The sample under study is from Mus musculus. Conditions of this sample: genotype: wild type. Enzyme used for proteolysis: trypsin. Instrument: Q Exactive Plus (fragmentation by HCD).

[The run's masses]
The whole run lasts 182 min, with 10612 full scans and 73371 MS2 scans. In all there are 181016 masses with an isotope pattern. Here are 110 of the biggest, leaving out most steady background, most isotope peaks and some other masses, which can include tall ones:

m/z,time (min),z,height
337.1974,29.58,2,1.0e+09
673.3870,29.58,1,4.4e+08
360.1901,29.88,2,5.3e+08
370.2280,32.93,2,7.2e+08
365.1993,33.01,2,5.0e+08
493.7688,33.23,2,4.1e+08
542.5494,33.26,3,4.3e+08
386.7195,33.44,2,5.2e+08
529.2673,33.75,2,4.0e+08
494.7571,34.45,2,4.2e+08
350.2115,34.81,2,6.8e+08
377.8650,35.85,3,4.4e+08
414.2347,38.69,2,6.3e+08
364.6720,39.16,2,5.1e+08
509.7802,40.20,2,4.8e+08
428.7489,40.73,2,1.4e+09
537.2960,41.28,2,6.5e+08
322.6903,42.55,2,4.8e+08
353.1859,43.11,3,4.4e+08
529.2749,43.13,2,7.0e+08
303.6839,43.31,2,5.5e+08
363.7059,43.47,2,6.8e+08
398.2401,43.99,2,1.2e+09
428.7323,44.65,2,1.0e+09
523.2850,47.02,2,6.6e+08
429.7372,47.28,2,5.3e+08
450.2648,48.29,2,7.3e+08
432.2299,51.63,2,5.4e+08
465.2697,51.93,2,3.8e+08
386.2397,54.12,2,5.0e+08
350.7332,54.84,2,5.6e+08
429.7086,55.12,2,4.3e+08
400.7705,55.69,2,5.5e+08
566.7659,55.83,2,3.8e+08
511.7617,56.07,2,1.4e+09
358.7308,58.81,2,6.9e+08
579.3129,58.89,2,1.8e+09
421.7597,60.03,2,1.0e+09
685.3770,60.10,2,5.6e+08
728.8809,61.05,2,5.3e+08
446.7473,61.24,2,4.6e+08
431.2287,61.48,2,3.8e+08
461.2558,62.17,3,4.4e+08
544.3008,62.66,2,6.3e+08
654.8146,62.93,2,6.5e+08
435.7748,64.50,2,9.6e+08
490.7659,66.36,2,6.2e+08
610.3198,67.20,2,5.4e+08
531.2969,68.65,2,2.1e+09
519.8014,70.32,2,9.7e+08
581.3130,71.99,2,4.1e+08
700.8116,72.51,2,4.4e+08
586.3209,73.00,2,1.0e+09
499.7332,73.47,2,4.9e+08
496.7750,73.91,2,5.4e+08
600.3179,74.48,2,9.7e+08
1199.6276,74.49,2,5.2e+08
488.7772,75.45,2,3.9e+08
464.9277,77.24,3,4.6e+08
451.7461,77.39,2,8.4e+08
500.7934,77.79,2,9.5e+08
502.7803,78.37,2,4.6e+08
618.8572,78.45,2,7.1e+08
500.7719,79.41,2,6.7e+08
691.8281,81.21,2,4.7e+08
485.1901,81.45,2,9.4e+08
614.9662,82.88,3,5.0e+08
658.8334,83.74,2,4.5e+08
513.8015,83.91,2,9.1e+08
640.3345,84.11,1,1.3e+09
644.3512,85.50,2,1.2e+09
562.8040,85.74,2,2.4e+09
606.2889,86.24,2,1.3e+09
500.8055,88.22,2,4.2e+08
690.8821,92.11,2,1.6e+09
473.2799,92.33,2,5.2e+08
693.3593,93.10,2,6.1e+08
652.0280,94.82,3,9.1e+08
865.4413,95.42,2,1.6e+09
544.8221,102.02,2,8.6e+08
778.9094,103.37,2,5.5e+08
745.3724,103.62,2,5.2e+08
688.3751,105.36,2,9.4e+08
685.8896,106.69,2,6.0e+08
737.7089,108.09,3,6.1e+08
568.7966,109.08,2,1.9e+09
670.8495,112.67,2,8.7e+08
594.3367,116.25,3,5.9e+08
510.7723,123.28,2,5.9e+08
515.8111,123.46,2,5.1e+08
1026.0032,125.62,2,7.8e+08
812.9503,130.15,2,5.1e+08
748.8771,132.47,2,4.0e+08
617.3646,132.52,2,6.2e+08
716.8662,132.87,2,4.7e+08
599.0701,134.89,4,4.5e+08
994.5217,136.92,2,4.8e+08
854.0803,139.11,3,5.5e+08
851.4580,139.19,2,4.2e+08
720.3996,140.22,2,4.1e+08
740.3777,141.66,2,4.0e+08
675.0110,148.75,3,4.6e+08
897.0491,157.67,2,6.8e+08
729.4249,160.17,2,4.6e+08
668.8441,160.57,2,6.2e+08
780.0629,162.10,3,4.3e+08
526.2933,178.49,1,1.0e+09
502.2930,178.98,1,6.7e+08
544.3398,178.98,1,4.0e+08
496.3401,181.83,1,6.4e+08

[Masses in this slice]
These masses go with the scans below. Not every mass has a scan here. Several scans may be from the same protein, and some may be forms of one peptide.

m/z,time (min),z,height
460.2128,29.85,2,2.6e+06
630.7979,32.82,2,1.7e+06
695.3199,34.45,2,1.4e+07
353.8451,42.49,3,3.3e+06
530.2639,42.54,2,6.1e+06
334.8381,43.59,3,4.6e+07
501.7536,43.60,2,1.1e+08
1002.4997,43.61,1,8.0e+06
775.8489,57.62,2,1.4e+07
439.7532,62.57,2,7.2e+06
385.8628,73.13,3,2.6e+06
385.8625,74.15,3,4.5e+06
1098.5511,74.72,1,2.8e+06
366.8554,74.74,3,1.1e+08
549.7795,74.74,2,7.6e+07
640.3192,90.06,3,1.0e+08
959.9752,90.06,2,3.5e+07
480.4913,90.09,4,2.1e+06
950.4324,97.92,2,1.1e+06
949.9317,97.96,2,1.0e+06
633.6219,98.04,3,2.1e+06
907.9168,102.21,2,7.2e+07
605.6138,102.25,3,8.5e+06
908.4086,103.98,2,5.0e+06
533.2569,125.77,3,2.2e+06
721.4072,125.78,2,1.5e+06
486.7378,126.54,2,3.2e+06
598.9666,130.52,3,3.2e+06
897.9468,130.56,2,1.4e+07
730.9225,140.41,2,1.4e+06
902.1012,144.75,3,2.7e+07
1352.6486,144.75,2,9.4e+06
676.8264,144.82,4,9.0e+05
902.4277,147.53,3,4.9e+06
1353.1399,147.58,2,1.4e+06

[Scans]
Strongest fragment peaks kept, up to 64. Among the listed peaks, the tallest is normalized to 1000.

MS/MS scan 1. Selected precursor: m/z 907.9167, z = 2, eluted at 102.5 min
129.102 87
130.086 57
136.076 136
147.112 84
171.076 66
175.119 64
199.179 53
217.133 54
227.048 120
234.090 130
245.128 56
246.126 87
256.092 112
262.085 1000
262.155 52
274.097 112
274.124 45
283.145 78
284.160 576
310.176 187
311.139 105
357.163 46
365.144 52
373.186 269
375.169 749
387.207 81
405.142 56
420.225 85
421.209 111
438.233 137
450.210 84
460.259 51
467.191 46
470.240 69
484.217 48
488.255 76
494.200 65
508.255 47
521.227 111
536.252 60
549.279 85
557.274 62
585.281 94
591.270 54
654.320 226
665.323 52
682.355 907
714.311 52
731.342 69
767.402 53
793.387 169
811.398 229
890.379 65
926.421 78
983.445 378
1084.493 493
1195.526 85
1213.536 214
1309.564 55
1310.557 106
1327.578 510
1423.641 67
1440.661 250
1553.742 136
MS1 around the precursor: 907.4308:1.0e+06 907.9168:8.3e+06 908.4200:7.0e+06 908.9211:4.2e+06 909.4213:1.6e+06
Ranking:
1. TC(cam)LLNETGDEPFQYK - 0.99
From: Glutamine synthetase (Glul, P15105)
Assignments: [(262.085, "b2"), (682.355, "y5"), (375.169, "b3"), (1327.578, "y11"), (1084.493, "y9"), (983.445, "y8"), (373.186, "int(PFQ)"), (1440.661, "y12"), (811.398, "y6"), (1213.536, "y10"), (310.176, "y2"), (793.387, "y6-H2O"), (438.233, "y3"), (1553.742, "y13"), (136.076, "Imm-Y"), (234.090, "a2"), (421.209, "y3-NH3"), (1310.557, "y11-NH3"), (129.102, "y1-H2O"), (246.126, "int(C(cam)L-CO)"), (420.225, "y3-H2O"), (1195.526, "y10-H2O"), (147.112, "y1"), (387.207, "int(C(cam)LL)"), (926.421, "y7"), (488.255, "b4"), (731.342, "b6"), (470.240, "b4-H2O"), (1423.641, "y12-NH3"), (536.252, "int(PFQY)"), (130.086, "y1-NH3"), (245.128, "int(PF)"), (1309.564, "y11-H2O"), (217.133, "int(PF-CO)"), (714.311, "b6-NH3"), (665.323, "y5-NH3"), (460.259, "a4"), (274.124, "int(C(cam)L)")]

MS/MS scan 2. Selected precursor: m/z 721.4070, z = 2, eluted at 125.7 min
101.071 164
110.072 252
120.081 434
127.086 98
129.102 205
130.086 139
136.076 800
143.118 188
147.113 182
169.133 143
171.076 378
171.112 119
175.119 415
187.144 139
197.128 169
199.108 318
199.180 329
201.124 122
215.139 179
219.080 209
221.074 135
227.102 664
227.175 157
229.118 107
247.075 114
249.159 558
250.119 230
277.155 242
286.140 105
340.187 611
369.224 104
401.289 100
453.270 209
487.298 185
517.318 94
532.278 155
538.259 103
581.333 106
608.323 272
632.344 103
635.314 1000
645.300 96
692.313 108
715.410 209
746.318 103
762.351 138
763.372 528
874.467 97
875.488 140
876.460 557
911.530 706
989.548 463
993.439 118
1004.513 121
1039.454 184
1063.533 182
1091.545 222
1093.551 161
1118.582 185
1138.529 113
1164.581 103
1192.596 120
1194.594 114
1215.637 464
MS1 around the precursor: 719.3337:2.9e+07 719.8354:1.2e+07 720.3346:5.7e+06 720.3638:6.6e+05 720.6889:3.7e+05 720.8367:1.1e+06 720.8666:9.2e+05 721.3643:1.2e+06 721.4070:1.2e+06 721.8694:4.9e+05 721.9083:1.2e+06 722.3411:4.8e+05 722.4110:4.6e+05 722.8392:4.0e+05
Ranking:
1. LLPELLQPYAER - 0.99
From: Bifunctional coenzyme A synthase (Coasy, Q9DBL7)
Assignments: [(635.314, "y5"), (136.076, "Imm-Y"), (340.187, "int(LPE)"), (876.460, "y7"), (763.372, "y6"), (1215.637, "y10"), (989.548, "y8"), (175.119, "y1"), (199.180, "a2"), (608.323, "y10++"), (453.270, "b4"), (1118.582, "y9"), (101.071, "Imm-Q"), (227.175, "b2"), (538.259, "y4")]

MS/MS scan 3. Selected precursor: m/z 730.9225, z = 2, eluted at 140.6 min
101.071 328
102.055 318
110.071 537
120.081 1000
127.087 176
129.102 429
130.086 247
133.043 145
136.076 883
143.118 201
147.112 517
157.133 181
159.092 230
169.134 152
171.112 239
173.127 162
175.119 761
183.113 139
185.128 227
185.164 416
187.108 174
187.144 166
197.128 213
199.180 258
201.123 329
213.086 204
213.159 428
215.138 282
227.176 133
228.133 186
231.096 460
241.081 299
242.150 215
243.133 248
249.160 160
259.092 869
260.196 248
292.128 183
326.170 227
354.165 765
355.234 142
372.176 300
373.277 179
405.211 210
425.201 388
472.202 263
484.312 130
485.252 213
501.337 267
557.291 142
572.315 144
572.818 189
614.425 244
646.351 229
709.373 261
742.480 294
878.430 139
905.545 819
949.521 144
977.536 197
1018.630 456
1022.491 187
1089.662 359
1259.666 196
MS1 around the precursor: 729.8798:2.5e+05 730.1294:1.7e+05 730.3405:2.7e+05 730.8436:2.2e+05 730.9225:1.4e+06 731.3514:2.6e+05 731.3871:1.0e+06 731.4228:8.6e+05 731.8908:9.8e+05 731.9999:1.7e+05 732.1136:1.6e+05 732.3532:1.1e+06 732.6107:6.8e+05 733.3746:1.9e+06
Ranking:
1. EELALYQIQLLK - 0.99
From: Bifunctional coenzyme A synthase (Coasy, Q9DBL7)
Assignments: [(136.076, "Imm-Y"), (259.092, "b2"), (905.545, "y7"), (354.165, "b3-H2O"), (147.112, "y1"), (231.096, "a2"), (1018.630, "y8"), (129.102, "y1-H2O"), (425.201, "b4-H2O"), (1089.662, "y9"), (101.071, "Imm-Q"), (102.055, "a1"), (372.176, "b3"), (241.081, "b2-H2O"), (742.480, "y6"), (215.138, "int(EL-CO)"), (501.337, "y4"), (199.180, "int(LL-CO)"), (243.133, "int(EL)"), (260.196, "y2"), (130.086, "y1-NH3"), (614.425, "y5"), (185.128, "int(LA)"), (242.150, "int(QI)"), (405.211, "int(LYQ)"), (292.128, "int(YQ)"), (157.133, "int(LA-CO)"), (373.277, "y3"), (355.234, "int(IQL)"), (227.176, "int(LL)"), (484.312, "y4-NH3")]

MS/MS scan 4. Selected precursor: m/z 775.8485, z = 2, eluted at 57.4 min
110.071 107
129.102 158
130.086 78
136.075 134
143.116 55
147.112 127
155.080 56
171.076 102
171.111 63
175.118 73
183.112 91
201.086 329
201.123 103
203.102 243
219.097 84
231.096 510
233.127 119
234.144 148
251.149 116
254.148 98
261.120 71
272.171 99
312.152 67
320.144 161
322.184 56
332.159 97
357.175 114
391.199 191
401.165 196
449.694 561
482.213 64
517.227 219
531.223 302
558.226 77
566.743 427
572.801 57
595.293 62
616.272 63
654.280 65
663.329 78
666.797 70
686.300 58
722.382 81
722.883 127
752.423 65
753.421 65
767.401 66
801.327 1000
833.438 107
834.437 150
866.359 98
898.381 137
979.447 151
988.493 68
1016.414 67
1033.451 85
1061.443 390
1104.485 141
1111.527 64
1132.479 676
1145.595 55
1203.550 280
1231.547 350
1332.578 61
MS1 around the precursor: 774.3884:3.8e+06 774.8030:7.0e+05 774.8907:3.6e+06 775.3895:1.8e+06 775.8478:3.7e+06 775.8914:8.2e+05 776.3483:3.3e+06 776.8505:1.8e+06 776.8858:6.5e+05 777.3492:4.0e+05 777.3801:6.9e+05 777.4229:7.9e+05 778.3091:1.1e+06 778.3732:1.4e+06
Ranking:
1. RPSANC(cam)DPYAVTEA - 0.99
From: Glutamine synthetase (Glul, P15105)
Assignments: [(801.327, "b7"), (1132.479, "b10"), (449.694, "b8++"), (231.096, "int(TE)"), (566.743, "b10++"), (1061.443, "b9"), (1231.547, "b11"), (201.086, "y2-H2O"), (531.223, "b9++"), (1203.550, "a11"), (203.102, "int(TE-CO)"), (401.165, "b7++"), (320.144, "y3"), (1104.485, "a10"), (898.381, "b8"), (136.075, "Imm-Y"), (233.127, "int(PY-CO)"), (201.123, "int(VT)"), (332.159, "int(PYA)"), (183.112, "int(VT-H2O)"), (1033.451, "a9"), (219.097, "y2"), (558.226, "b10-NH3++"), (261.120, "int(PY)"), (666.797, "b12++"), (171.111, "int(AV)"), (616.272, "b11++"), (686.300, "b6"), (143.116, "int(AV-CO)")]

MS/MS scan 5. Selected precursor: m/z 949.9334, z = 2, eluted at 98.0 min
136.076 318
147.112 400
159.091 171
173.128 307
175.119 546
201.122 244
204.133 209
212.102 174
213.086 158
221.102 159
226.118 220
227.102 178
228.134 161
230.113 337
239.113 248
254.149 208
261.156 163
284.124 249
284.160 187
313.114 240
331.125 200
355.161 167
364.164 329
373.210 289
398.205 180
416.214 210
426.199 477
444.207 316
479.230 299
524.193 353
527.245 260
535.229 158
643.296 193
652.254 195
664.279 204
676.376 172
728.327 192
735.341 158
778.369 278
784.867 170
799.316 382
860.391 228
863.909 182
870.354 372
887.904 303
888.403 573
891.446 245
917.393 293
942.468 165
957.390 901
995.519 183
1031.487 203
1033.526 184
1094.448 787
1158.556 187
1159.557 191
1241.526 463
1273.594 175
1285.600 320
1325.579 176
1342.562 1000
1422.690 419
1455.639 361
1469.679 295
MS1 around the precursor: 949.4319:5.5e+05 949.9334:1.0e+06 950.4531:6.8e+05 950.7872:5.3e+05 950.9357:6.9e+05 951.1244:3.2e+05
Ranking:
1. GN(deam)GTLITFHSAFQC(cam)C(cam)GK - 0.98
From: Tetraspanin-2 (Tspan2, Q922J6)
Assignments: [(1342.562, "y11"), (957.390, "y8"), (1094.448, "y9"), (426.199, "b5-H2O"), (1241.526, "y10"), (147.112, "y1"), (799.316, "y6"), (870.354, "y7"), (1455.639, "y12"), (524.193, "y4"), (364.164, "y3"), (444.207, "b5"), (313.114, "b4-H2O"), (416.214, "a5"), (204.133, "y2"), (331.125, "b4"), (652.254, "y5"), (728.327, "y12++"), (863.909, "y15++"), (784.867, "y13++"), (942.468, "b9")]

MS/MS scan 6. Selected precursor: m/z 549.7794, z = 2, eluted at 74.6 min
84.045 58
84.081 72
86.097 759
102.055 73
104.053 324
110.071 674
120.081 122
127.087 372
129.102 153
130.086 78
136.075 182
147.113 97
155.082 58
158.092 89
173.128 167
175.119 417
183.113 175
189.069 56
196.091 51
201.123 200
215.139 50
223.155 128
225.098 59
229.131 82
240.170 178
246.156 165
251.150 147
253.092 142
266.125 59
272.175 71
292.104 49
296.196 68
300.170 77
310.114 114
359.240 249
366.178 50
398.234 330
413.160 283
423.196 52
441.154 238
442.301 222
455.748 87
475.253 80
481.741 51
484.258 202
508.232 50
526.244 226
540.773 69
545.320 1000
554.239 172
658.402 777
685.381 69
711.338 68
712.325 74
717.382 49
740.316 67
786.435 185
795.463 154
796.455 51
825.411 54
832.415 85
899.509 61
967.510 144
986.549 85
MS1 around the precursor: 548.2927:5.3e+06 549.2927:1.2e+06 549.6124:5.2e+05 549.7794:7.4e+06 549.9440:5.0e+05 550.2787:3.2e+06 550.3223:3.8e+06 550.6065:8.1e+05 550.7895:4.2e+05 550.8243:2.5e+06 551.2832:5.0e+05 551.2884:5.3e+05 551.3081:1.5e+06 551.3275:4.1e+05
Ranking:
1. MGDHLWIAR - 0.99
From: Glutamine synthetase (Glul, P15105)
Assignments: [(545.320, "y4"), (658.402, "y5"), (86.097, "Imm-L/I"), (110.071, "Imm-H"), (175.119, "y1"), (398.234, "y6++"), (104.053, "Imm-M"), (413.160, "a4"), (359.240, "y3"), (441.154, "b4"), (526.244, "a5"), (484.258, "y8++"), (554.239, "b5"), (246.156, "y2"), (795.463, "y6"), (251.150, "int(HL)"), (967.510, "y8"), (253.092, "int(DH)"), (223.155, "int(HL-CO)"), (310.114, "int(GDH)"), (158.092, "y1-NH3"), (455.748, "y7++"), (229.131, "y2-NH3"), (475.253, "y8-H2O++"), (300.170, "int(LW)"), (712.325, "a6"), (272.175, "int(LW-CO)"), (540.773, "prec-H2O++"), (740.316, "b6"), (225.098, "int(DH-CO)"), (189.069, "b2"), (423.196, "int(GDHL)"), (366.178, "int(DHL)")]

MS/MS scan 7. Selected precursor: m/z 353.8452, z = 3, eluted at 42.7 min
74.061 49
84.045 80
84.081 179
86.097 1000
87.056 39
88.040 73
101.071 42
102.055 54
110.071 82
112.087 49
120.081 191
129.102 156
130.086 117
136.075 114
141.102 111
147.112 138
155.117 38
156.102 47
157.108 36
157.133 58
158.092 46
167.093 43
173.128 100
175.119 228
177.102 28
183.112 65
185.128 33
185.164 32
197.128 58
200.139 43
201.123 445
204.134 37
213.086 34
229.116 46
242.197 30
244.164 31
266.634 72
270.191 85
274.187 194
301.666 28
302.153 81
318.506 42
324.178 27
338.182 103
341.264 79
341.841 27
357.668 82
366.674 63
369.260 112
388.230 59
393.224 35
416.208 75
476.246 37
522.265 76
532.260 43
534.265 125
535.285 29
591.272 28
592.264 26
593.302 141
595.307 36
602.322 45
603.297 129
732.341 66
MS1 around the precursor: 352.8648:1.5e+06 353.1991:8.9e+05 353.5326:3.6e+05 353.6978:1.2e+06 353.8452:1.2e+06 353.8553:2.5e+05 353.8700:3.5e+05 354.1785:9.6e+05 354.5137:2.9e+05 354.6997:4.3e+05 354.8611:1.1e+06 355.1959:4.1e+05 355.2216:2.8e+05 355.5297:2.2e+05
Ranking:
1. DIVEAH(cam)YR - 0.90
From: Glutamine synthetase (Glul, P15105)
Assignments: [(86.097, "Imm-L/I"), (201.123, "a2"), (175.119, "y1"), (603.297, "y4"), (136.075, "Imm-Y"), (338.182, "y2"), (357.668, "y5-H2O++"), (110.071, "Imm-H"), (302.153, "y4++"), (84.045, "Imm-E-H2O"), (416.208, "y6++"), (88.040, "a1"), (266.634, "y3++"), (732.341, "y5"), (366.674, "y5++"), (102.055, "Imm-E"), (112.087, "Imm-R-NH3"), (158.092, "y1-NH3"), (229.116, "b2"), (532.260, "y3"), (157.108, "y1-H2O")]

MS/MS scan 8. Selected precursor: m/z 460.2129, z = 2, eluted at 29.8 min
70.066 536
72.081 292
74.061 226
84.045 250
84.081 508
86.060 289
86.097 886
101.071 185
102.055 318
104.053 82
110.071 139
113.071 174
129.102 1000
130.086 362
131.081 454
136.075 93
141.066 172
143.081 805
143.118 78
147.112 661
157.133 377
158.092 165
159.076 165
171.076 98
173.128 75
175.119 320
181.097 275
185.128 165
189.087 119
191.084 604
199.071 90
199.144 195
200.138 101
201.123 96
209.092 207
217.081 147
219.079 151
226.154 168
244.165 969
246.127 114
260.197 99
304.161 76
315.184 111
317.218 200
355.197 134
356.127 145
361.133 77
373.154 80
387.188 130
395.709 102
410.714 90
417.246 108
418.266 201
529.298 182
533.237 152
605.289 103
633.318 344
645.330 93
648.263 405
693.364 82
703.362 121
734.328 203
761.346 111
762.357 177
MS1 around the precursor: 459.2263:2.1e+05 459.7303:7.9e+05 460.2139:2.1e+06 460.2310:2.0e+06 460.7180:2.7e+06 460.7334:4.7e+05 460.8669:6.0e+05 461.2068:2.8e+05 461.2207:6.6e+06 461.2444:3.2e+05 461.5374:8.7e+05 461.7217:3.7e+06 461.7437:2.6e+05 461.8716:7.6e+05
Ranking:
1. (cam)-TLDC(cam)EPK - 0.90
From: Glutamine synthetase (Glul, P15105)
Assignments: [(129.102, "y1-H2O"), (244.165, "y2"), (86.097, "Imm-L/I"), (147.112, "y1"), (70.066, "Imm-P"), (84.081, "Imm-K-NH3"), (131.081, "a1"), (648.263, "y5"), (130.086, "y1-NH3"), (102.055, "Imm-E"), (84.045, "Imm-E-H2O"), (74.061, "Imm-T"), (226.154, "y2-H2O"), (159.076, "b1"), (533.237, "y4"), (355.197, "y3-H2O"), (387.188, "b3"), (761.346, "y6")]

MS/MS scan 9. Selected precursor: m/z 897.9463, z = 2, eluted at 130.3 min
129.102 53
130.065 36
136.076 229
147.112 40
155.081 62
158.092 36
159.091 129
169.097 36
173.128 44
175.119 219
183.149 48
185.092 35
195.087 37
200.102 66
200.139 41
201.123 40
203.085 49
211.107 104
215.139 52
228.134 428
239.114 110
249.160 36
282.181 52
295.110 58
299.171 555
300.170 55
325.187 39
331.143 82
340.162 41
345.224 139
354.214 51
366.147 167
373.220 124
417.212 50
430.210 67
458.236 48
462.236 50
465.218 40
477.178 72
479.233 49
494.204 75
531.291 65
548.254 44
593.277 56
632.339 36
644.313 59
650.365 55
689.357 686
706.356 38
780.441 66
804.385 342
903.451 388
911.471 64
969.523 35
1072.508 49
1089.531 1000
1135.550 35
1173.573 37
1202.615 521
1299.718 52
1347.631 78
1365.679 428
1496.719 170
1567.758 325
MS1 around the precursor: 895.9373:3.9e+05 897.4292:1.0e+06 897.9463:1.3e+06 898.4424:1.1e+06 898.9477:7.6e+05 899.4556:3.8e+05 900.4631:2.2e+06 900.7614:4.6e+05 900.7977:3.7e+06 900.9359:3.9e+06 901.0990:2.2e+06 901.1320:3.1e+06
Ranking:
1. VQAMYIWVDGTGEGLR - 0.99
From: Glutamine synthetase (Glul, P15105)
Assignments: [(1089.531, "y10"), (689.357, "y7"), (299.171, "b3"), (1202.615, "y11"), (1365.679, "y12"), (228.134, "b2"), (903.451, "y9"), (804.385, "y8"), (1567.758, "y14"), (136.076, "Imm-Y"), (175.119, "y1"), (1496.719, "y13"), (366.147, "int(AMY)"), (345.224, "y3"), (159.091, "Imm-W"), (211.107, "b2-NH3"), (331.143, "int(QAM)"), (494.204, "int(QAMY)"), (430.210, "b4"), (200.102, "int(QA)"), (531.291, "y5"), (295.110, "int(MY)"), (593.277, "b5"), (300.170, "int(IW)"), (1072.508, "y10-NH3"), (479.233, "int(AMYI)"), (203.085, "int(AM)"), (200.139, "a2"), (706.356, "b6"), (158.092, "y1-NH3"), (632.339, "y6")]

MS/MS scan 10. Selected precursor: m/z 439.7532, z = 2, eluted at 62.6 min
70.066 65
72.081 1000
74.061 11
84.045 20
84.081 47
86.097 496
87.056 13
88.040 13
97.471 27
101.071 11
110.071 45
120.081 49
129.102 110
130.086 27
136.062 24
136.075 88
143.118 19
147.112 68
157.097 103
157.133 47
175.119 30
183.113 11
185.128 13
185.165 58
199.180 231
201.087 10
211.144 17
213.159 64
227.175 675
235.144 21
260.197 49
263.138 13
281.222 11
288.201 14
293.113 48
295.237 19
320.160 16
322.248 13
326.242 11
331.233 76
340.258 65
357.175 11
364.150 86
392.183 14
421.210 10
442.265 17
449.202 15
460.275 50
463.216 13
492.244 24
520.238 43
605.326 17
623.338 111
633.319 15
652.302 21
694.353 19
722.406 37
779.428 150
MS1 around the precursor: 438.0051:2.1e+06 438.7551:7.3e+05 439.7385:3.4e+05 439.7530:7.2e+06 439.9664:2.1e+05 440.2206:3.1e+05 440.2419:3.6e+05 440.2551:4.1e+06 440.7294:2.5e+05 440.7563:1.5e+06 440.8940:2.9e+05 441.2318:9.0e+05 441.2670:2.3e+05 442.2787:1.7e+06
Ranking:
1. VGVYEALK - 0.99
From: Malate dehydrogenase, cytoplasmic (Mdh1, P14152)
Assignments: [(72.081, "Imm-V"), (86.097, "Imm-L/I"), (779.428, "y7"), (623.338, "y5"), (129.102, "a2"), (157.097, "b2"), (136.075, "Imm-Y"), (364.150, "int(YEA)"), (331.233, "y3"), (147.112, "y1"), (460.275, "y4"), (260.197, "y2"), (293.113, "int(YE)"), (157.133, "int(AL-CO)"), (84.081, "Imm-K-NH3"), (722.406, "y6"), (130.086, "y1-NH3"), (235.144, "int(VY-CO)"), (84.045, "Imm-E-H2O"), (605.326, "y5-H2O"), (442.265, "y4-H2O"), (320.160, "int(GVY)"), (449.202, "int(GVYE)"), (392.183, "int(VYE)"), (463.216, "int(VYEA)"), (263.138, "int(VY)"), (185.128, "int(AL)"), (201.087, "int(EA)")]

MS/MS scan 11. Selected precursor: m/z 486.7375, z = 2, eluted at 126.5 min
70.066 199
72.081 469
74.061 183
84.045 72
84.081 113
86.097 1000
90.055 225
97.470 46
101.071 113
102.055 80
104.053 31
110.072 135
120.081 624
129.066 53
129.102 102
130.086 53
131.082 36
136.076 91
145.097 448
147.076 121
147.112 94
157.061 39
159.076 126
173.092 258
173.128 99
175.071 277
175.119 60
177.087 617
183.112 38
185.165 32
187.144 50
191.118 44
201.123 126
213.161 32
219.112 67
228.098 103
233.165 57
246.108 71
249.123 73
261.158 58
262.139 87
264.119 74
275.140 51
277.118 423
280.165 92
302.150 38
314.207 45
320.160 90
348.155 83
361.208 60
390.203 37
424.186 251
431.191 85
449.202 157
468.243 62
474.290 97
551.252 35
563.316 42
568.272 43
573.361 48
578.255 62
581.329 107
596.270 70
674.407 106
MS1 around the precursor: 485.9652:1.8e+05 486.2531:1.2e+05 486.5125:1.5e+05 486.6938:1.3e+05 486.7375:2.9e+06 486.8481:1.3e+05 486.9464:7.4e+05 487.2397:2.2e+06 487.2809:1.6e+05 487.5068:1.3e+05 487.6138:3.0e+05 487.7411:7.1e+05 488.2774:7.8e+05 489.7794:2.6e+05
Ranking:
1. TAFEFLSSA - 0.99
From: Malate dehydrogenase, cytoplasmic (Mdh1, P14152)
Assignments: [(86.097, "Imm-L/I"), (120.081, "Imm-F"), (177.087, "y2"), (145.097, "a2"), (277.118, "int(FE)"), (175.071, "int(SS)"), (173.092, "b2"), (424.186, "int(FEF)"), (90.055, "y1"), (74.061, "a1"), (449.202, "b4"), (201.123, "int(LS)"), (159.076, "y2-H2O"), (147.076, "int(SS-CO)"), (173.128, "int(LS-CO)"), (320.160, "b3"), (431.191, "b4-H2O"), (348.155, "int(AFE)"), (102.055, "Imm-E"), (264.119, "y3"), (249.123, "int(FE-CO)"), (84.045, "Imm-E-H2O"), (246.108, "y3-H2O"), (596.270, "b5"), (219.112, "int(AF)"), (578.255, "b5-H2O"), (261.158, "int(FL)"), (233.165, "int(FL-CO)"), (191.118, "int(AF-CO)"), (568.272, "a5"), (157.061, "int(SS-H2O)"), (183.112, "int(LS-H2O)"), (302.150, "b3-H2O"), (390.203, "int(EFL)")]

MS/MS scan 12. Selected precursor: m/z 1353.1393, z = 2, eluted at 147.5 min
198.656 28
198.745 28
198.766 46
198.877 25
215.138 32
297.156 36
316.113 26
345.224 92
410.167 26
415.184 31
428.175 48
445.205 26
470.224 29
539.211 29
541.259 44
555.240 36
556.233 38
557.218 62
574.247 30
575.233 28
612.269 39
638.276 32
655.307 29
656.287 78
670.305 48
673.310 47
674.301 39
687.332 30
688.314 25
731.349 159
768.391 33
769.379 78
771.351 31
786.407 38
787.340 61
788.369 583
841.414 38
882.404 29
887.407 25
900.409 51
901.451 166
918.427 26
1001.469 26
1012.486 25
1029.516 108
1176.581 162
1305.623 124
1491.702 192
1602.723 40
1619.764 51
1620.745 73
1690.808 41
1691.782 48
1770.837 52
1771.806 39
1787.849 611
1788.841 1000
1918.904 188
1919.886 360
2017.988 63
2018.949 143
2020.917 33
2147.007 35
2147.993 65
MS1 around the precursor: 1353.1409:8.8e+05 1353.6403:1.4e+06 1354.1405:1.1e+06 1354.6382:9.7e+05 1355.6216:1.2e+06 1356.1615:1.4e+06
Ranking:
1. ITGTNAEVMPAQ(deam)WEFQIGPC(cam)EGIR - 0.95
From: Glutamine synthetase (Glul, P15105)
Assignments: [(1788.841, "y15"), (788.369, "y7"), (1919.886, "y16"), (1491.702, "y12"), (901.451, "y8"), (1176.581, "y10"), (731.349, "y6"), (2018.949, "y17"), (1305.623, "y11"), (1029.516, "y9"), (345.224, "y3"), (769.379, "b8-NH3"), (1620.745, "y13"), (2147.993, "y18"), (1770.837, "y15-H2O"), (900.409, "b9-NH3"), (670.305, "b7-NH3"), (1691.782, "y14"), (541.259, "b6-NH3"), (1602.723, "y13-H2O"), (1771.806, "y15-NH3"), (786.407, "b8"), (768.391, "b8-H2O"), (215.138, "b2"), (771.351, "y7-NH3"), (687.332, "b7"), (470.224, "b5-NH3"), (1001.469, "y17-NH3++"), (1012.486, "y9-NH3")]

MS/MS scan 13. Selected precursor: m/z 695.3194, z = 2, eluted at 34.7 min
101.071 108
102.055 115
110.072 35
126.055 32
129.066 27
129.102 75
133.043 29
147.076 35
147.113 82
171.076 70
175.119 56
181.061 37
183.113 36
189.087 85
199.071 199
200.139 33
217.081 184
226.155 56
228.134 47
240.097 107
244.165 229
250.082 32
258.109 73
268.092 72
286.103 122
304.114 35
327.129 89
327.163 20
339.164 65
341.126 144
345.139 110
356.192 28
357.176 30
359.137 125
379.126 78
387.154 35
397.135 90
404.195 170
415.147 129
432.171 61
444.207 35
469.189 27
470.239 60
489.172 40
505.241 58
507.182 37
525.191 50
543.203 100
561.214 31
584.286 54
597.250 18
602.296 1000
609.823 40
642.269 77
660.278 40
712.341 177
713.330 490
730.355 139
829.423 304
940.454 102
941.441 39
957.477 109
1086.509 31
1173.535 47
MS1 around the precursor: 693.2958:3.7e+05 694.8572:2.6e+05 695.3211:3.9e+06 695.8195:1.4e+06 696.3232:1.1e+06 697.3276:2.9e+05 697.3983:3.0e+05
Ranking:
1. ESSEQVQPTC(cam)PK - 0.99
From: Tetraspanin-2 (Tspan2, Q922J6)
Assignments: [(602.296, "y5"), (713.330, "y6-NH3"), (829.423, "y7"), (244.165, "y2"), (199.071, "b2-H2O"), (217.081, "b2"), (712.341, "y6-H2O"), (404.195, "y3"), (341.126, "int(PTC(cam)-H2O)"), (730.355, "y6"), (415.147, "b4-H2O"), (359.137, "int(PTC(cam))"), (286.103, "b3-H2O"), (102.055, "a1"), (345.139, "int(SEQ)"), (957.477, "y8"), (101.071, "Imm-Q"), (240.097, "int(EQ-H2O)"), (940.454, "y8-NH3"), (543.203, "b5-H2O"), (327.129, "int(SEQ-H2O)"), (189.087, "a2"), (147.113, "y1"), (642.269, "b6-H2O"), (129.102, "y1-H2O"), (258.109, "int(EQ)"), (339.164, "int(EQV-H2O)"), (432.171, "int(SSEQ)"), (470.239, "y8-H2O++"), (505.241, "y4"), (226.155, "y2-H2O"), (584.286, "y5-H2O"), (228.134, "int(QV)"), (660.278, "b6"), (444.207, "int(SEQV)"), (304.114, "b3"), (200.139, "int(QV-CO)"), (561.214, "b5"), (357.176, "int(EQV)"), (133.043, "Imm-C(cam)"), (356.192, "int(QVQ)"), (327.163, "int(QPT)")]

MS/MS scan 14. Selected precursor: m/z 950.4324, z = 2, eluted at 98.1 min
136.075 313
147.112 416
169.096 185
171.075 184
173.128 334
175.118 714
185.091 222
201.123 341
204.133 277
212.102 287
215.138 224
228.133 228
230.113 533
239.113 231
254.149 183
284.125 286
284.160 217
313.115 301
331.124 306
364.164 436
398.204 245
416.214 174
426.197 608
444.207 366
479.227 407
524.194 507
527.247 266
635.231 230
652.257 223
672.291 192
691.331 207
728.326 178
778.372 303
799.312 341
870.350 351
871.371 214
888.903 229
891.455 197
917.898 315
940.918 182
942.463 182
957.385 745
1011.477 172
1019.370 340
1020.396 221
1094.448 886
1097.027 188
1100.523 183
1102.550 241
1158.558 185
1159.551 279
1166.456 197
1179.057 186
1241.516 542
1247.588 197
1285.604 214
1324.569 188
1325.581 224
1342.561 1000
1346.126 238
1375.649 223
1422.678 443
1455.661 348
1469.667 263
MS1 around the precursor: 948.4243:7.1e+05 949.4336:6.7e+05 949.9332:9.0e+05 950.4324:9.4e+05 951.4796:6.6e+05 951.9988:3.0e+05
Ranking:
1. GN(deam)GTLITFHSAFQC(cam)C(cam)GK picked at isotope +1 - 0.90
From: Tetraspanin-2 (Tspan2, Q922J6)
Assignments: [(1342.561, "y11"), (1094.448, "y9"), (957.385, "y8"), (426.197, "b5-H2O"), (1241.516, "y10"), (524.194, "y4"), (364.164, "y3"), (147.112, "y1"), (444.207, "b5"), (870.350, "y7"), (1455.661, "y12"), (799.312, "y6"), (331.124, "b4"), (313.115, "b4-H2O"), (204.133, "y2"), (635.231, "y5-NH3"), (215.138, "int(TL)"), (652.257, "y5"), (1375.649, "b13"), (1247.588, "b12"), (1100.523, "b11"), (942.463, "b9"), (940.918, "prec-H2O++"), (728.326, "y12++"), (416.214, "a5"), (1011.477, "b10-H2O")]

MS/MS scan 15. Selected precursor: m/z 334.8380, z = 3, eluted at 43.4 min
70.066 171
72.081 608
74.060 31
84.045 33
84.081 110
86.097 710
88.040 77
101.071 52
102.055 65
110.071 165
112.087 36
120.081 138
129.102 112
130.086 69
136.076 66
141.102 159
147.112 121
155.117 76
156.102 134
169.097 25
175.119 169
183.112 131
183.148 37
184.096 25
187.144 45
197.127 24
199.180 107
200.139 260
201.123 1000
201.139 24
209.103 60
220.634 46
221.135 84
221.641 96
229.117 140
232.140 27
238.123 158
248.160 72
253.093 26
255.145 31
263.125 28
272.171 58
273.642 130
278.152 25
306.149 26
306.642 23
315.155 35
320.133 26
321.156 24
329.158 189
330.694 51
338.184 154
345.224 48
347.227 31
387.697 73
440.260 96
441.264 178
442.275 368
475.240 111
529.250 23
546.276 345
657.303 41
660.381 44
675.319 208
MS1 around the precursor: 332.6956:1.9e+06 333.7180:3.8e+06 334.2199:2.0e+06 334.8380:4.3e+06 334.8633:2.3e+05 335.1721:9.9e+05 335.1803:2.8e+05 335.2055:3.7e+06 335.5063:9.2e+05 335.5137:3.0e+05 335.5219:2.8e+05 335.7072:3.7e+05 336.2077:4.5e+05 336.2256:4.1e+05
Against scan 7, this peptide measures about 57.02 Da lighter. Shared peaks include scan 7's b2, y1 and y2. Moved by the same mass, divided by the ion's charge: that scan's y3 to 475.240, y3++ to 238.123, y4 to 546.276, y4++ to 273.642, y5 to 675.319.
Ranking:
1. DIVEAHYR - 0.99
From: Glutamine synthetase (Glul, P15105)
Assignments: [(201.123, "a2"), (86.097, "Imm-L/I"), (72.081, "Imm-V"), (546.276, "y4"), (675.319, "y5"), (329.158, "prec-NH3+++"), (175.119, "y1"), (110.071, "Imm-H"), (238.123, "y3++"), (338.184, "y2"), (229.117, "b2"), (273.642, "y4++"), (475.240, "y3"), (88.040, "a1"), (387.697, "y6++"), (136.076, "Imm-Y"), (102.055, "Imm-E"), (209.103, "int(AH)"), (657.303, "y5-H2O"), (112.087, "Imm-R-NH3"), (84.045, "Imm-E-H2O"), (321.156, "y2-NH3"), (529.250, "y4-NH3")]

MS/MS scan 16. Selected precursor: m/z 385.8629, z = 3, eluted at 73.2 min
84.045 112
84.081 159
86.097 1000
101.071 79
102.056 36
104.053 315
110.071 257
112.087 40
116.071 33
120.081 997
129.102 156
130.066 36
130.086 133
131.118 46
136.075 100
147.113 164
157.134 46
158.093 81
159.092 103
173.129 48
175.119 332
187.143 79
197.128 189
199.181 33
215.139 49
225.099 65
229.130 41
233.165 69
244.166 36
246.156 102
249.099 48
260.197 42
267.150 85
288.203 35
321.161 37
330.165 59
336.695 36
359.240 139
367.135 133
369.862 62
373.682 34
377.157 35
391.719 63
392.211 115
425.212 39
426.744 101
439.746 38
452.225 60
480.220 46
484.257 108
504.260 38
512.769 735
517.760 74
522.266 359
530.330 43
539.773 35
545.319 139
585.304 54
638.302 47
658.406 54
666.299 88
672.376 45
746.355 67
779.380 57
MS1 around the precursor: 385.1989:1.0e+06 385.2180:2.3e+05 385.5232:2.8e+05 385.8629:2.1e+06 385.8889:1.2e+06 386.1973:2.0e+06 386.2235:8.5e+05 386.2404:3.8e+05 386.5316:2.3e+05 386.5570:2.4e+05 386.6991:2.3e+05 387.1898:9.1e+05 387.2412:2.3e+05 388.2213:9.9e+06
Relative to scan 6, this peptide measures about 57.02 Da heavier. Recurring here: scan 6's y1, y2, y3, y4 and y5. Moved by the same mass, divided by the ion's charge: that scan's y6++ to 426.744, y7++ to 484.257, y8++ to 512.769.
Ranking:
1. MGDH(cam)LWIAR - 0.75
From: Glutamine synthetase (Glul, P15105), if the peptide is right
Assignments: [(86.097, "Imm-L/I"), (512.769, "y8++"), (175.119, "y1"), (104.053, "Imm-M"), (110.071, "Imm-H"), (359.240, "y3"), (545.319, "y4"), (367.135, "int(GDH(cam))"), (484.257, "y7++"), (159.092, "Imm-W"), (246.156, "y2"), (426.744, "y6++"), (158.093, "y1-NH3"), (658.406, "y5"), (480.220, "int(GDH(cam)L)"), (229.130, "y2-NH3"), (112.087, "Imm-R-NH3"), (504.260, "y8-NH3++")]

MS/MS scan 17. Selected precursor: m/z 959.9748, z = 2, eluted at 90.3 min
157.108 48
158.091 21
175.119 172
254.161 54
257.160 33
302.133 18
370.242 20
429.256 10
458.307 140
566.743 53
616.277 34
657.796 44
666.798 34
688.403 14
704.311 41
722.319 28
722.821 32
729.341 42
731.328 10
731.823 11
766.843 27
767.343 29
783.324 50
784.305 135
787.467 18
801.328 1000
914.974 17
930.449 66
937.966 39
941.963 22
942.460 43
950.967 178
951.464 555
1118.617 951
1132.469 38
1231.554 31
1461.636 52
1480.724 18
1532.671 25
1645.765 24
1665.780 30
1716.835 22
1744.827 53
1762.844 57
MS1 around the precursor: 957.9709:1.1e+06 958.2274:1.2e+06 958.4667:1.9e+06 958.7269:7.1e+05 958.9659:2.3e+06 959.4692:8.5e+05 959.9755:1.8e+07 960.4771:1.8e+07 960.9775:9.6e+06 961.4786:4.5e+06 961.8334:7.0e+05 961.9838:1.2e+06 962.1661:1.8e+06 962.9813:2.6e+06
Compared with scan 4, the neutral mass is about 368.25 Da heavier. Shared peaks include that scan's b7, b10, b10++, b11, b11++ and b12++. Moved by the same mass: that scan's y3 to 688.403 (y6 here).
Ranking:
1. RPSANC(cam)DPYAVTEAIVR - 0.99
From: Glutamine synthetase (Glul, P15105)
Assignments: [(801.328, "b7"), (1118.617, "y10"), (951.464, "prec-NH3++"), (950.967, "prec-H2O++"), (175.119, "y1"), (458.307, "y4"), (784.305, "b7-NH3"), (1762.844, "y16"), (254.161, "b2"), (566.743, "b10++"), (1744.827, "b16"), (1461.636, "b13"), (783.324, "b7-H2O"), (157.108, "y1-H2O"), (657.796, "b12-H2O++"), (1132.469, "b10"), (616.277, "b11++"), (666.798, "b12++"), (257.160, "y2-NH3"), (722.821, "b13-NH3++"), (1231.554, "b11"), (1665.780, "y15"), (767.343, "b14++ isotope"), (722.319, "b13-H2O++"), (766.843, "b14++"), (1532.671, "b14"), (1645.765, "b15"), (1716.835, "a16"), (158.091, "y1-NH3"), (370.242, "y3-NH3"), (302.133, "int(TEA)"), (787.467, "y7"), (688.403, "y6"), (731.823, "b13++ isotope"), (731.328, "b13++")]

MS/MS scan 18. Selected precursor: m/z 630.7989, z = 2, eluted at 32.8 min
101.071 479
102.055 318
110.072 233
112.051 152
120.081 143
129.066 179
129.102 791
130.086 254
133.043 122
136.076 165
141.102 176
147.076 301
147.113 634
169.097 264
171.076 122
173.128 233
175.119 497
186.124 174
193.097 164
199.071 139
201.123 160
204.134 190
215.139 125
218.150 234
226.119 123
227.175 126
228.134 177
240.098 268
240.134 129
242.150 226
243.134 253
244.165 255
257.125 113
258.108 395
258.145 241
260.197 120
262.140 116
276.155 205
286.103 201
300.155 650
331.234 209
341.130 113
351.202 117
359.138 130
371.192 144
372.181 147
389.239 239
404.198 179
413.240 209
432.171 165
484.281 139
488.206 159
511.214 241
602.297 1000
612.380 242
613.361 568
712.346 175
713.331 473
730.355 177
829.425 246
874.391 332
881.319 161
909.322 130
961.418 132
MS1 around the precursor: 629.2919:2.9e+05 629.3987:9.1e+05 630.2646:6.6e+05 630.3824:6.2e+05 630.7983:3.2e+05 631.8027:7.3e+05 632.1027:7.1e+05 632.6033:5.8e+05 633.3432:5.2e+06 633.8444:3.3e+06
Compared with scan 13, the neutral mass is about 129.04 Da lighter. The peaks in common include that scan's y1, y2, y3, y5, y6 and y7. Shifted by that mass: scan 13's b5 to 432.171 (b4 here).
Ranking:
1. SSEQVQPTC(cam)PK - 0.99
From: Tetraspanin-2 (Tspan2, Q922J6)
Assignments: [(602.297, "y5"), (129.102, "y1-H2O"), (147.113, "y1"), (101.071, "Imm-Q"), (713.331, "y6-NH3"), (102.055, "Imm-E"), (147.076, "a2"), (244.165, "y2"), (130.086, "y1-NH3"), (829.425, "y7"), (286.103, "b3-H2O"), (404.198, "y3"), (730.355, "y6"), (712.346, "y6-H2O"), (432.171, "b4"), (359.138, "int(PTC(cam))"), (133.043, "Imm-C(cam)"), (341.130, "int(PTC(cam)-H2O)")]

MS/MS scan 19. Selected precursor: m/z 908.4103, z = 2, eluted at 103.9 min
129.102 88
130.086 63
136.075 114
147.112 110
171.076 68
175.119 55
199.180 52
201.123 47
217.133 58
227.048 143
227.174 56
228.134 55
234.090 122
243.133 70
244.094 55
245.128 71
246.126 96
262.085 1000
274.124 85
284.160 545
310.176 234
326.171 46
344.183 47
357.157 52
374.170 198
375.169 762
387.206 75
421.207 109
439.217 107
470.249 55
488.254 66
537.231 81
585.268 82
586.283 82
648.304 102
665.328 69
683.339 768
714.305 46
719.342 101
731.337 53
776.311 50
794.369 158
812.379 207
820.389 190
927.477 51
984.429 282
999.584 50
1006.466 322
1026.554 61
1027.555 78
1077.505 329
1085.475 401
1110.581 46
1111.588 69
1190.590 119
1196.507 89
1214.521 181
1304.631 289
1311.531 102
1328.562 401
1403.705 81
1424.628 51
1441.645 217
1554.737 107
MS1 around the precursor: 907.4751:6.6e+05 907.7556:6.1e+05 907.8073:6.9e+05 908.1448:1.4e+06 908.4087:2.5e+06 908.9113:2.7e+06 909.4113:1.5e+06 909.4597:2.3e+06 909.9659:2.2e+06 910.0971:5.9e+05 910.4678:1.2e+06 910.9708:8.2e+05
Against scan 1, this peptide measures about 0.99 Da heavier. Shared peaks include scan 1's b2, b3, b4, b6, y1 and y2. Shifted by that mass: scan 1's y3 to 439.217, y5 to 683.339, y6 to 812.379, y8 to 984.429, y9 to 1085.475.
Ranking:
1. TC(cam)LLNETGDEPFQ(deam)YK - 0.99
From: Glutamine synthetase (Glul, P15105)
Assignments: [(262.085, "b2"), (683.339, "y5"), (375.169, "b3"), (1085.475, "y9"), (1328.562, "y11"), (984.429, "y8"), (310.176, "y2"), (1441.645, "y12"), (812.379, "y6"), (374.170, "int(EPF)"), (1214.521, "y10"), (794.369, "y6-H2O"), (234.090, "a2"), (136.075, "Imm-Y"), (147.112, "y1"), (421.207, "y3-H2O"), (1554.737, "y13"), (439.217, "y3"), (1311.531, "y11-NH3"), (246.126, "int(C(cam)L-CO)"), (1196.507, "y10-H2O"), (129.102, "y1-H2O"), (274.124, "int(C(cam)L)"), (585.268, "b5-NH3"), (586.283, "y4"), (537.231, "int(PFQ(deam)Y)"), (387.206, "int(C(cam)LL)"), (245.128, "int(PF)"), (488.254, "b4"), (130.086, "y1-NH3"), (217.133, "int(PF-CO)"), (227.174, "int(LL)"), (228.134, "int(LN)"), (244.094, "int(NE)"), (731.337, "b6"), (357.157, "b3-H2O"), (199.180, "int(LL-CO)"), (1424.628, "y12-NH3"), (714.305, "b6-NH3")]

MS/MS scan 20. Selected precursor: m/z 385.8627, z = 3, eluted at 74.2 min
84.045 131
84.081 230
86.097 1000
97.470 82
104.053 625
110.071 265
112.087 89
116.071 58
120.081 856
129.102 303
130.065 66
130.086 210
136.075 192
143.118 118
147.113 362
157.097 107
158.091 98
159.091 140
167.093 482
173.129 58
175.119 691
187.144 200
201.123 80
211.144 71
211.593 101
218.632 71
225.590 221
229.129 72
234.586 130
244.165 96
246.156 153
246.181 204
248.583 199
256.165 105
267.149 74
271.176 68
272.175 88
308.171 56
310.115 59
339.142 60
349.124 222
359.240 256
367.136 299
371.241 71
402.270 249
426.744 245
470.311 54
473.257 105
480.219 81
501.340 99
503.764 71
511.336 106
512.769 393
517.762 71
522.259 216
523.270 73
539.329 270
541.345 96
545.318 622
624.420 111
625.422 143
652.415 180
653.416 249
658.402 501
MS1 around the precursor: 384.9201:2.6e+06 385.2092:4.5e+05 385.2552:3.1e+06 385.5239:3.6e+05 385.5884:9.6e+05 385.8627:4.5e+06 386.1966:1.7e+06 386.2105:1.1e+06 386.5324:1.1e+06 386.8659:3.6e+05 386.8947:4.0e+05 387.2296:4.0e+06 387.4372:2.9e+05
Relative to scan 6, this peptide measures about 57.02 Da heavier. The peaks in common include that scan's y1, y2, y3, y4 and y5. Shifted by that mass, divided by the ion's charge: scan 6's y6++ to 426.744, y8++ to 512.769.
Ranking:
1. MGDH(cam)LWIAR - 0.75
From: Glutamine synthetase (Glul, P15105), if the peptide is right
Assignments: [(86.097, "Imm-L/I"), (175.119, "y1"), (104.053, "Imm-M"), (545.318, "y4"), (658.402, "y5"), (512.769, "y8++"), (367.136, "int(GDH(cam))"), (110.071, "Imm-H"), (359.240, "y3"), (426.744, "y6++"), (246.156, "y2"), (159.091, "Imm-W"), (158.091, "y1-NH3"), (112.087, "Imm-R-NH3"), (480.219, "int(GDH(cam)L)"), (229.129, "y2-NH3"), (503.764, "y8-H2O++")]

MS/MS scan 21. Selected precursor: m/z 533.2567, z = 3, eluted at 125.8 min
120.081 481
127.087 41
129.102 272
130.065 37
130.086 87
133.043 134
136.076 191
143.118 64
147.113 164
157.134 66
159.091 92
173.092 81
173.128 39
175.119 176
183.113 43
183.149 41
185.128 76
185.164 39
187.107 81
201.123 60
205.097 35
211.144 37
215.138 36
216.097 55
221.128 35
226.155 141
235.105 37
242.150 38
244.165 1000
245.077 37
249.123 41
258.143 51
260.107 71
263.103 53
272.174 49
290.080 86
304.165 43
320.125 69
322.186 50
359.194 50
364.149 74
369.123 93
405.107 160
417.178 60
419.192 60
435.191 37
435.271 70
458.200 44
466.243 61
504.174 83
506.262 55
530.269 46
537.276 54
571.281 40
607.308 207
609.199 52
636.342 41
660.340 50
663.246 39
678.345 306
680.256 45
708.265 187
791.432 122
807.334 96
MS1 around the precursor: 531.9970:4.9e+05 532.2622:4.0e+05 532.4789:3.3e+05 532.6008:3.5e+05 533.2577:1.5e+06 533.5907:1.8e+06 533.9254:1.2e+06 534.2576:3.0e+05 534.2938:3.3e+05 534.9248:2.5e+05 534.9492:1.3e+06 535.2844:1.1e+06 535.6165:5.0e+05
Ranking:
1. VC(cam)EDFGVIATFDPK - 0.99
From: Glutamine synthetase (Glul, P15105)
Assignments: [(244.165, "y2"), (120.081, "Imm-F"), (678.345, "y6"), (129.102, "y1-H2O"), (607.308, "y5"), (708.265, "b6"), (147.113, "y1"), (405.107, "int(C(cam)ED)"), (226.155, "y2-H2O"), (133.043, "Imm-C(cam)"), (791.432, "y7"), (807.334, "b7"), (130.086, "y1-NH3"), (290.080, "int(C(cam)E)"), (504.174, "b4"), (173.092, "int(AT)"), (185.128, "int(IA)"), (364.149, "int(TFD)"), (260.107, "b2"), (320.125, "int(DFG)"), (157.134, "int(IA-CO)"), (419.192, "int(DFGV)"), (506.262, "y4"), (263.103, "int(DF)"), (660.340, "y6-H2O"), (359.194, "y3"), (304.165, "int(FGV)"), (249.123, "int(TF)"), (245.077, "int(ED)"), (435.191, "int(ATFD)"), (221.128, "int(TF-CO)"), (205.097, "int(FG)")]

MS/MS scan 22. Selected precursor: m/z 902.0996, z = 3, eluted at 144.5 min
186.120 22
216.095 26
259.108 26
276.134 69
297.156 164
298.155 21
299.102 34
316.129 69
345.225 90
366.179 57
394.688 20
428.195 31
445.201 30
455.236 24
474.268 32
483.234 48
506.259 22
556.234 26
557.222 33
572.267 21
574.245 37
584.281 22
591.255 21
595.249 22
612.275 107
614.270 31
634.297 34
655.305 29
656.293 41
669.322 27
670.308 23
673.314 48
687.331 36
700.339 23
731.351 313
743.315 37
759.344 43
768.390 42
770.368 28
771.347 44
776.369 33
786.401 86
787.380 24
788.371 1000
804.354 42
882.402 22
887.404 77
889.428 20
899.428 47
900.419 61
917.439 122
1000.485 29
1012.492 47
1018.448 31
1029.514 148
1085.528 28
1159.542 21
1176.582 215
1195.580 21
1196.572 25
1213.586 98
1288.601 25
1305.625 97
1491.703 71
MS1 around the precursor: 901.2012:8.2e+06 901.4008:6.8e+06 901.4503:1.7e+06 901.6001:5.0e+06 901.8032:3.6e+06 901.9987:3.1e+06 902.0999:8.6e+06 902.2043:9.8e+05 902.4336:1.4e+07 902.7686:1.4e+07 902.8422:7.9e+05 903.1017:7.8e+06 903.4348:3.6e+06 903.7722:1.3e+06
Relative to scan 12, this peptide measures about 0.99 Da lighter. Shared peaks include that scan's b8, y3, y6, y7, y9, y10, y11 and y12.
Ranking:
1. ITGTNAEVMPAQWEFQIGPC(cam)EGIR - 0.99
From: Glutamine synthetase (Glul, P15105)
Assignments: [(788.371, "y7"), (731.351, "y6"), (1176.582, "y10"), (297.156, "int(PAQ)"), (1029.514, "y9"), (917.439, "b9"), (612.275, "int(PAQWE)"), (1213.586, "b12"), (1305.625, "y11"), (345.225, "y3"), (786.401, "b8"), (1491.703, "y12"), (316.129, "int(WE)"), (276.134, "int(FQ)"), (900.419, "b9-NH3"), (366.179, "y6++"), (483.234, "int(PAQW)"), (1012.492, "y9-NH3"), (899.428, "b9-H2O"), (771.347, "y7-NH3"), (759.344, "int(PAQWEF)"), (768.390, "b8-H2O"), (687.331, "b7"), (634.297, "y5"), (474.268, "y4"), (428.195, "int(MPAQ)"), (1000.485, "y17-H2O++"), (1085.528, "b11"), (770.368, "y7-H2O"), (669.322, "b7-H2O"), (1288.601, "y11-NH3"), (670.308, "b7-NH3"), (506.259, "y9-H2O++"), (591.255, "int(QWEF)"), (1195.580, "b12-H2O"), (394.688, "y7++")]

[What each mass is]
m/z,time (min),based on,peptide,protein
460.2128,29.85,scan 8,(cam)-TLDC(cam)EPK,Glul
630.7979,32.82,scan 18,SSEQVQPTC(cam)PK,Tspan2
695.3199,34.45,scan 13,ESSEQVQPTC(cam)PK,Tspan2
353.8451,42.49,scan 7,DIVEAH(cam)YR,Glul
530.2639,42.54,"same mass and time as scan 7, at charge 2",DIVEAH(cam)YR,Glul
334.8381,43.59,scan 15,DIVEAHYR,Glul
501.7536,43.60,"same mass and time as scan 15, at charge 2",DIVEAHYR,Glul
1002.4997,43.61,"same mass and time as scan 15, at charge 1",DIVEAHYR,Glul
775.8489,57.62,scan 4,RPSANC(cam)DPYAVTEA,Glul
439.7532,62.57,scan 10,VGVYEALK,Mdh1
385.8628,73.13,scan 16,MGDH(cam)LWIAR (uncertain),"Glul, if the peptide is right"
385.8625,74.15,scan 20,MGDH(cam)LWIAR (uncertain),"Glul, if the peptide is right"
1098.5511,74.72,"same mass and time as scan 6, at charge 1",MGDHLWIAR,Glul
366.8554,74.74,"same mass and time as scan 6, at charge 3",MGDHLWIAR,Glul
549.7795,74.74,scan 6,MGDHLWIAR,Glul
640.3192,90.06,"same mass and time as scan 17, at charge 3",RPSANC(cam)DPYAVTEAIVR,Glul
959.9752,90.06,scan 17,RPSANC(cam)DPYAVTEAIVR,Glul
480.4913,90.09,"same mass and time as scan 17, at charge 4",RPSANC(cam)DPYAVTEAIVR,Glul
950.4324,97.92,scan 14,GN(deam)GTLITFHSAFQC(cam)C(cam)GK picked at isotope +1,Tspan2
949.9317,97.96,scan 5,GN(deam)GTLITFHSAFQC(cam)C(cam)GK,Tspan2
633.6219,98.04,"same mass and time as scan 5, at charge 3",GN(deam)GTLITFHSAFQC(cam)C(cam)GK,Tspan2
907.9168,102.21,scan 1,TC(cam)LLNETGDEPFQYK,Glul
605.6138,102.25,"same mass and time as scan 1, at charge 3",TC(cam)LLNETGDEPFQYK,Glul
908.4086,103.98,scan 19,TC(cam)LLNETGDEPFQ(deam)YK,Glul
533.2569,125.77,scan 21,VC(cam)EDFGVIATFDPK,Glul
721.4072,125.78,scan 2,LLPELLQPYAER,Coasy
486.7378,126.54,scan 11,TAFEFLSSA,Mdh1
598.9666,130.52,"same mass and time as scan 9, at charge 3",VQAMYIWVDGTGEGLR,Glul
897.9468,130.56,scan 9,VQAMYIWVDGTGEGLR,Glul
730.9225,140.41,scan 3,EELALYQIQLLK,Coasy
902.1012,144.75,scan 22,ITGTNAEVMPAQWEFQIGPC(cam)EGIR,Glul
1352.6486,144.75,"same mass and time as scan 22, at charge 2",ITGTNAEVMPAQWEFQIGPC(cam)EGIR,Glul
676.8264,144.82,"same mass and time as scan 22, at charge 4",ITGTNAEVMPAQWEFQIGPC(cam)EGIR,Glul
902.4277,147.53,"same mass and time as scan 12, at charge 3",ITGTNAEVMPAQ(deam)WEFQIGPC(cam)EGIR,Glul
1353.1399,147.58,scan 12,ITGTNAEVMPAQ(deam)WEFQIGPC(cam)EGIR,Glul

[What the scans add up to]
- Scans 1, 4, 6, 7, 8, 9, 12, 15, 17, 19, 21 and 22: 9 peptides of Glutamine synthetase (Glul, P15105). These scans cover residues 26-41, 46-52, 174-181, 190-222, 228-241 and 341-372 of its 373 residues. Scans 16 and 20 may belong here too.
- Scans 2 and 3: 2 peptides of Bifunctional coenzyme A synthase (Coasy, Q9DBL7). These scans cover residues 235-246 and 307-318 of its 563 residues.
- Scans 5, 13, 14 and 18: 3 peptides of Tetraspanin-2 (Tspan2, Q922J6). These scans cover residues 138-166 of its 221 residues.
- Scans 10 and 11: 2 peptides of Malate dehydrogenase, cytoplasmic (Mdh1, P14152). These scans cover residues 207-214 and 326-334 of its 334 residues.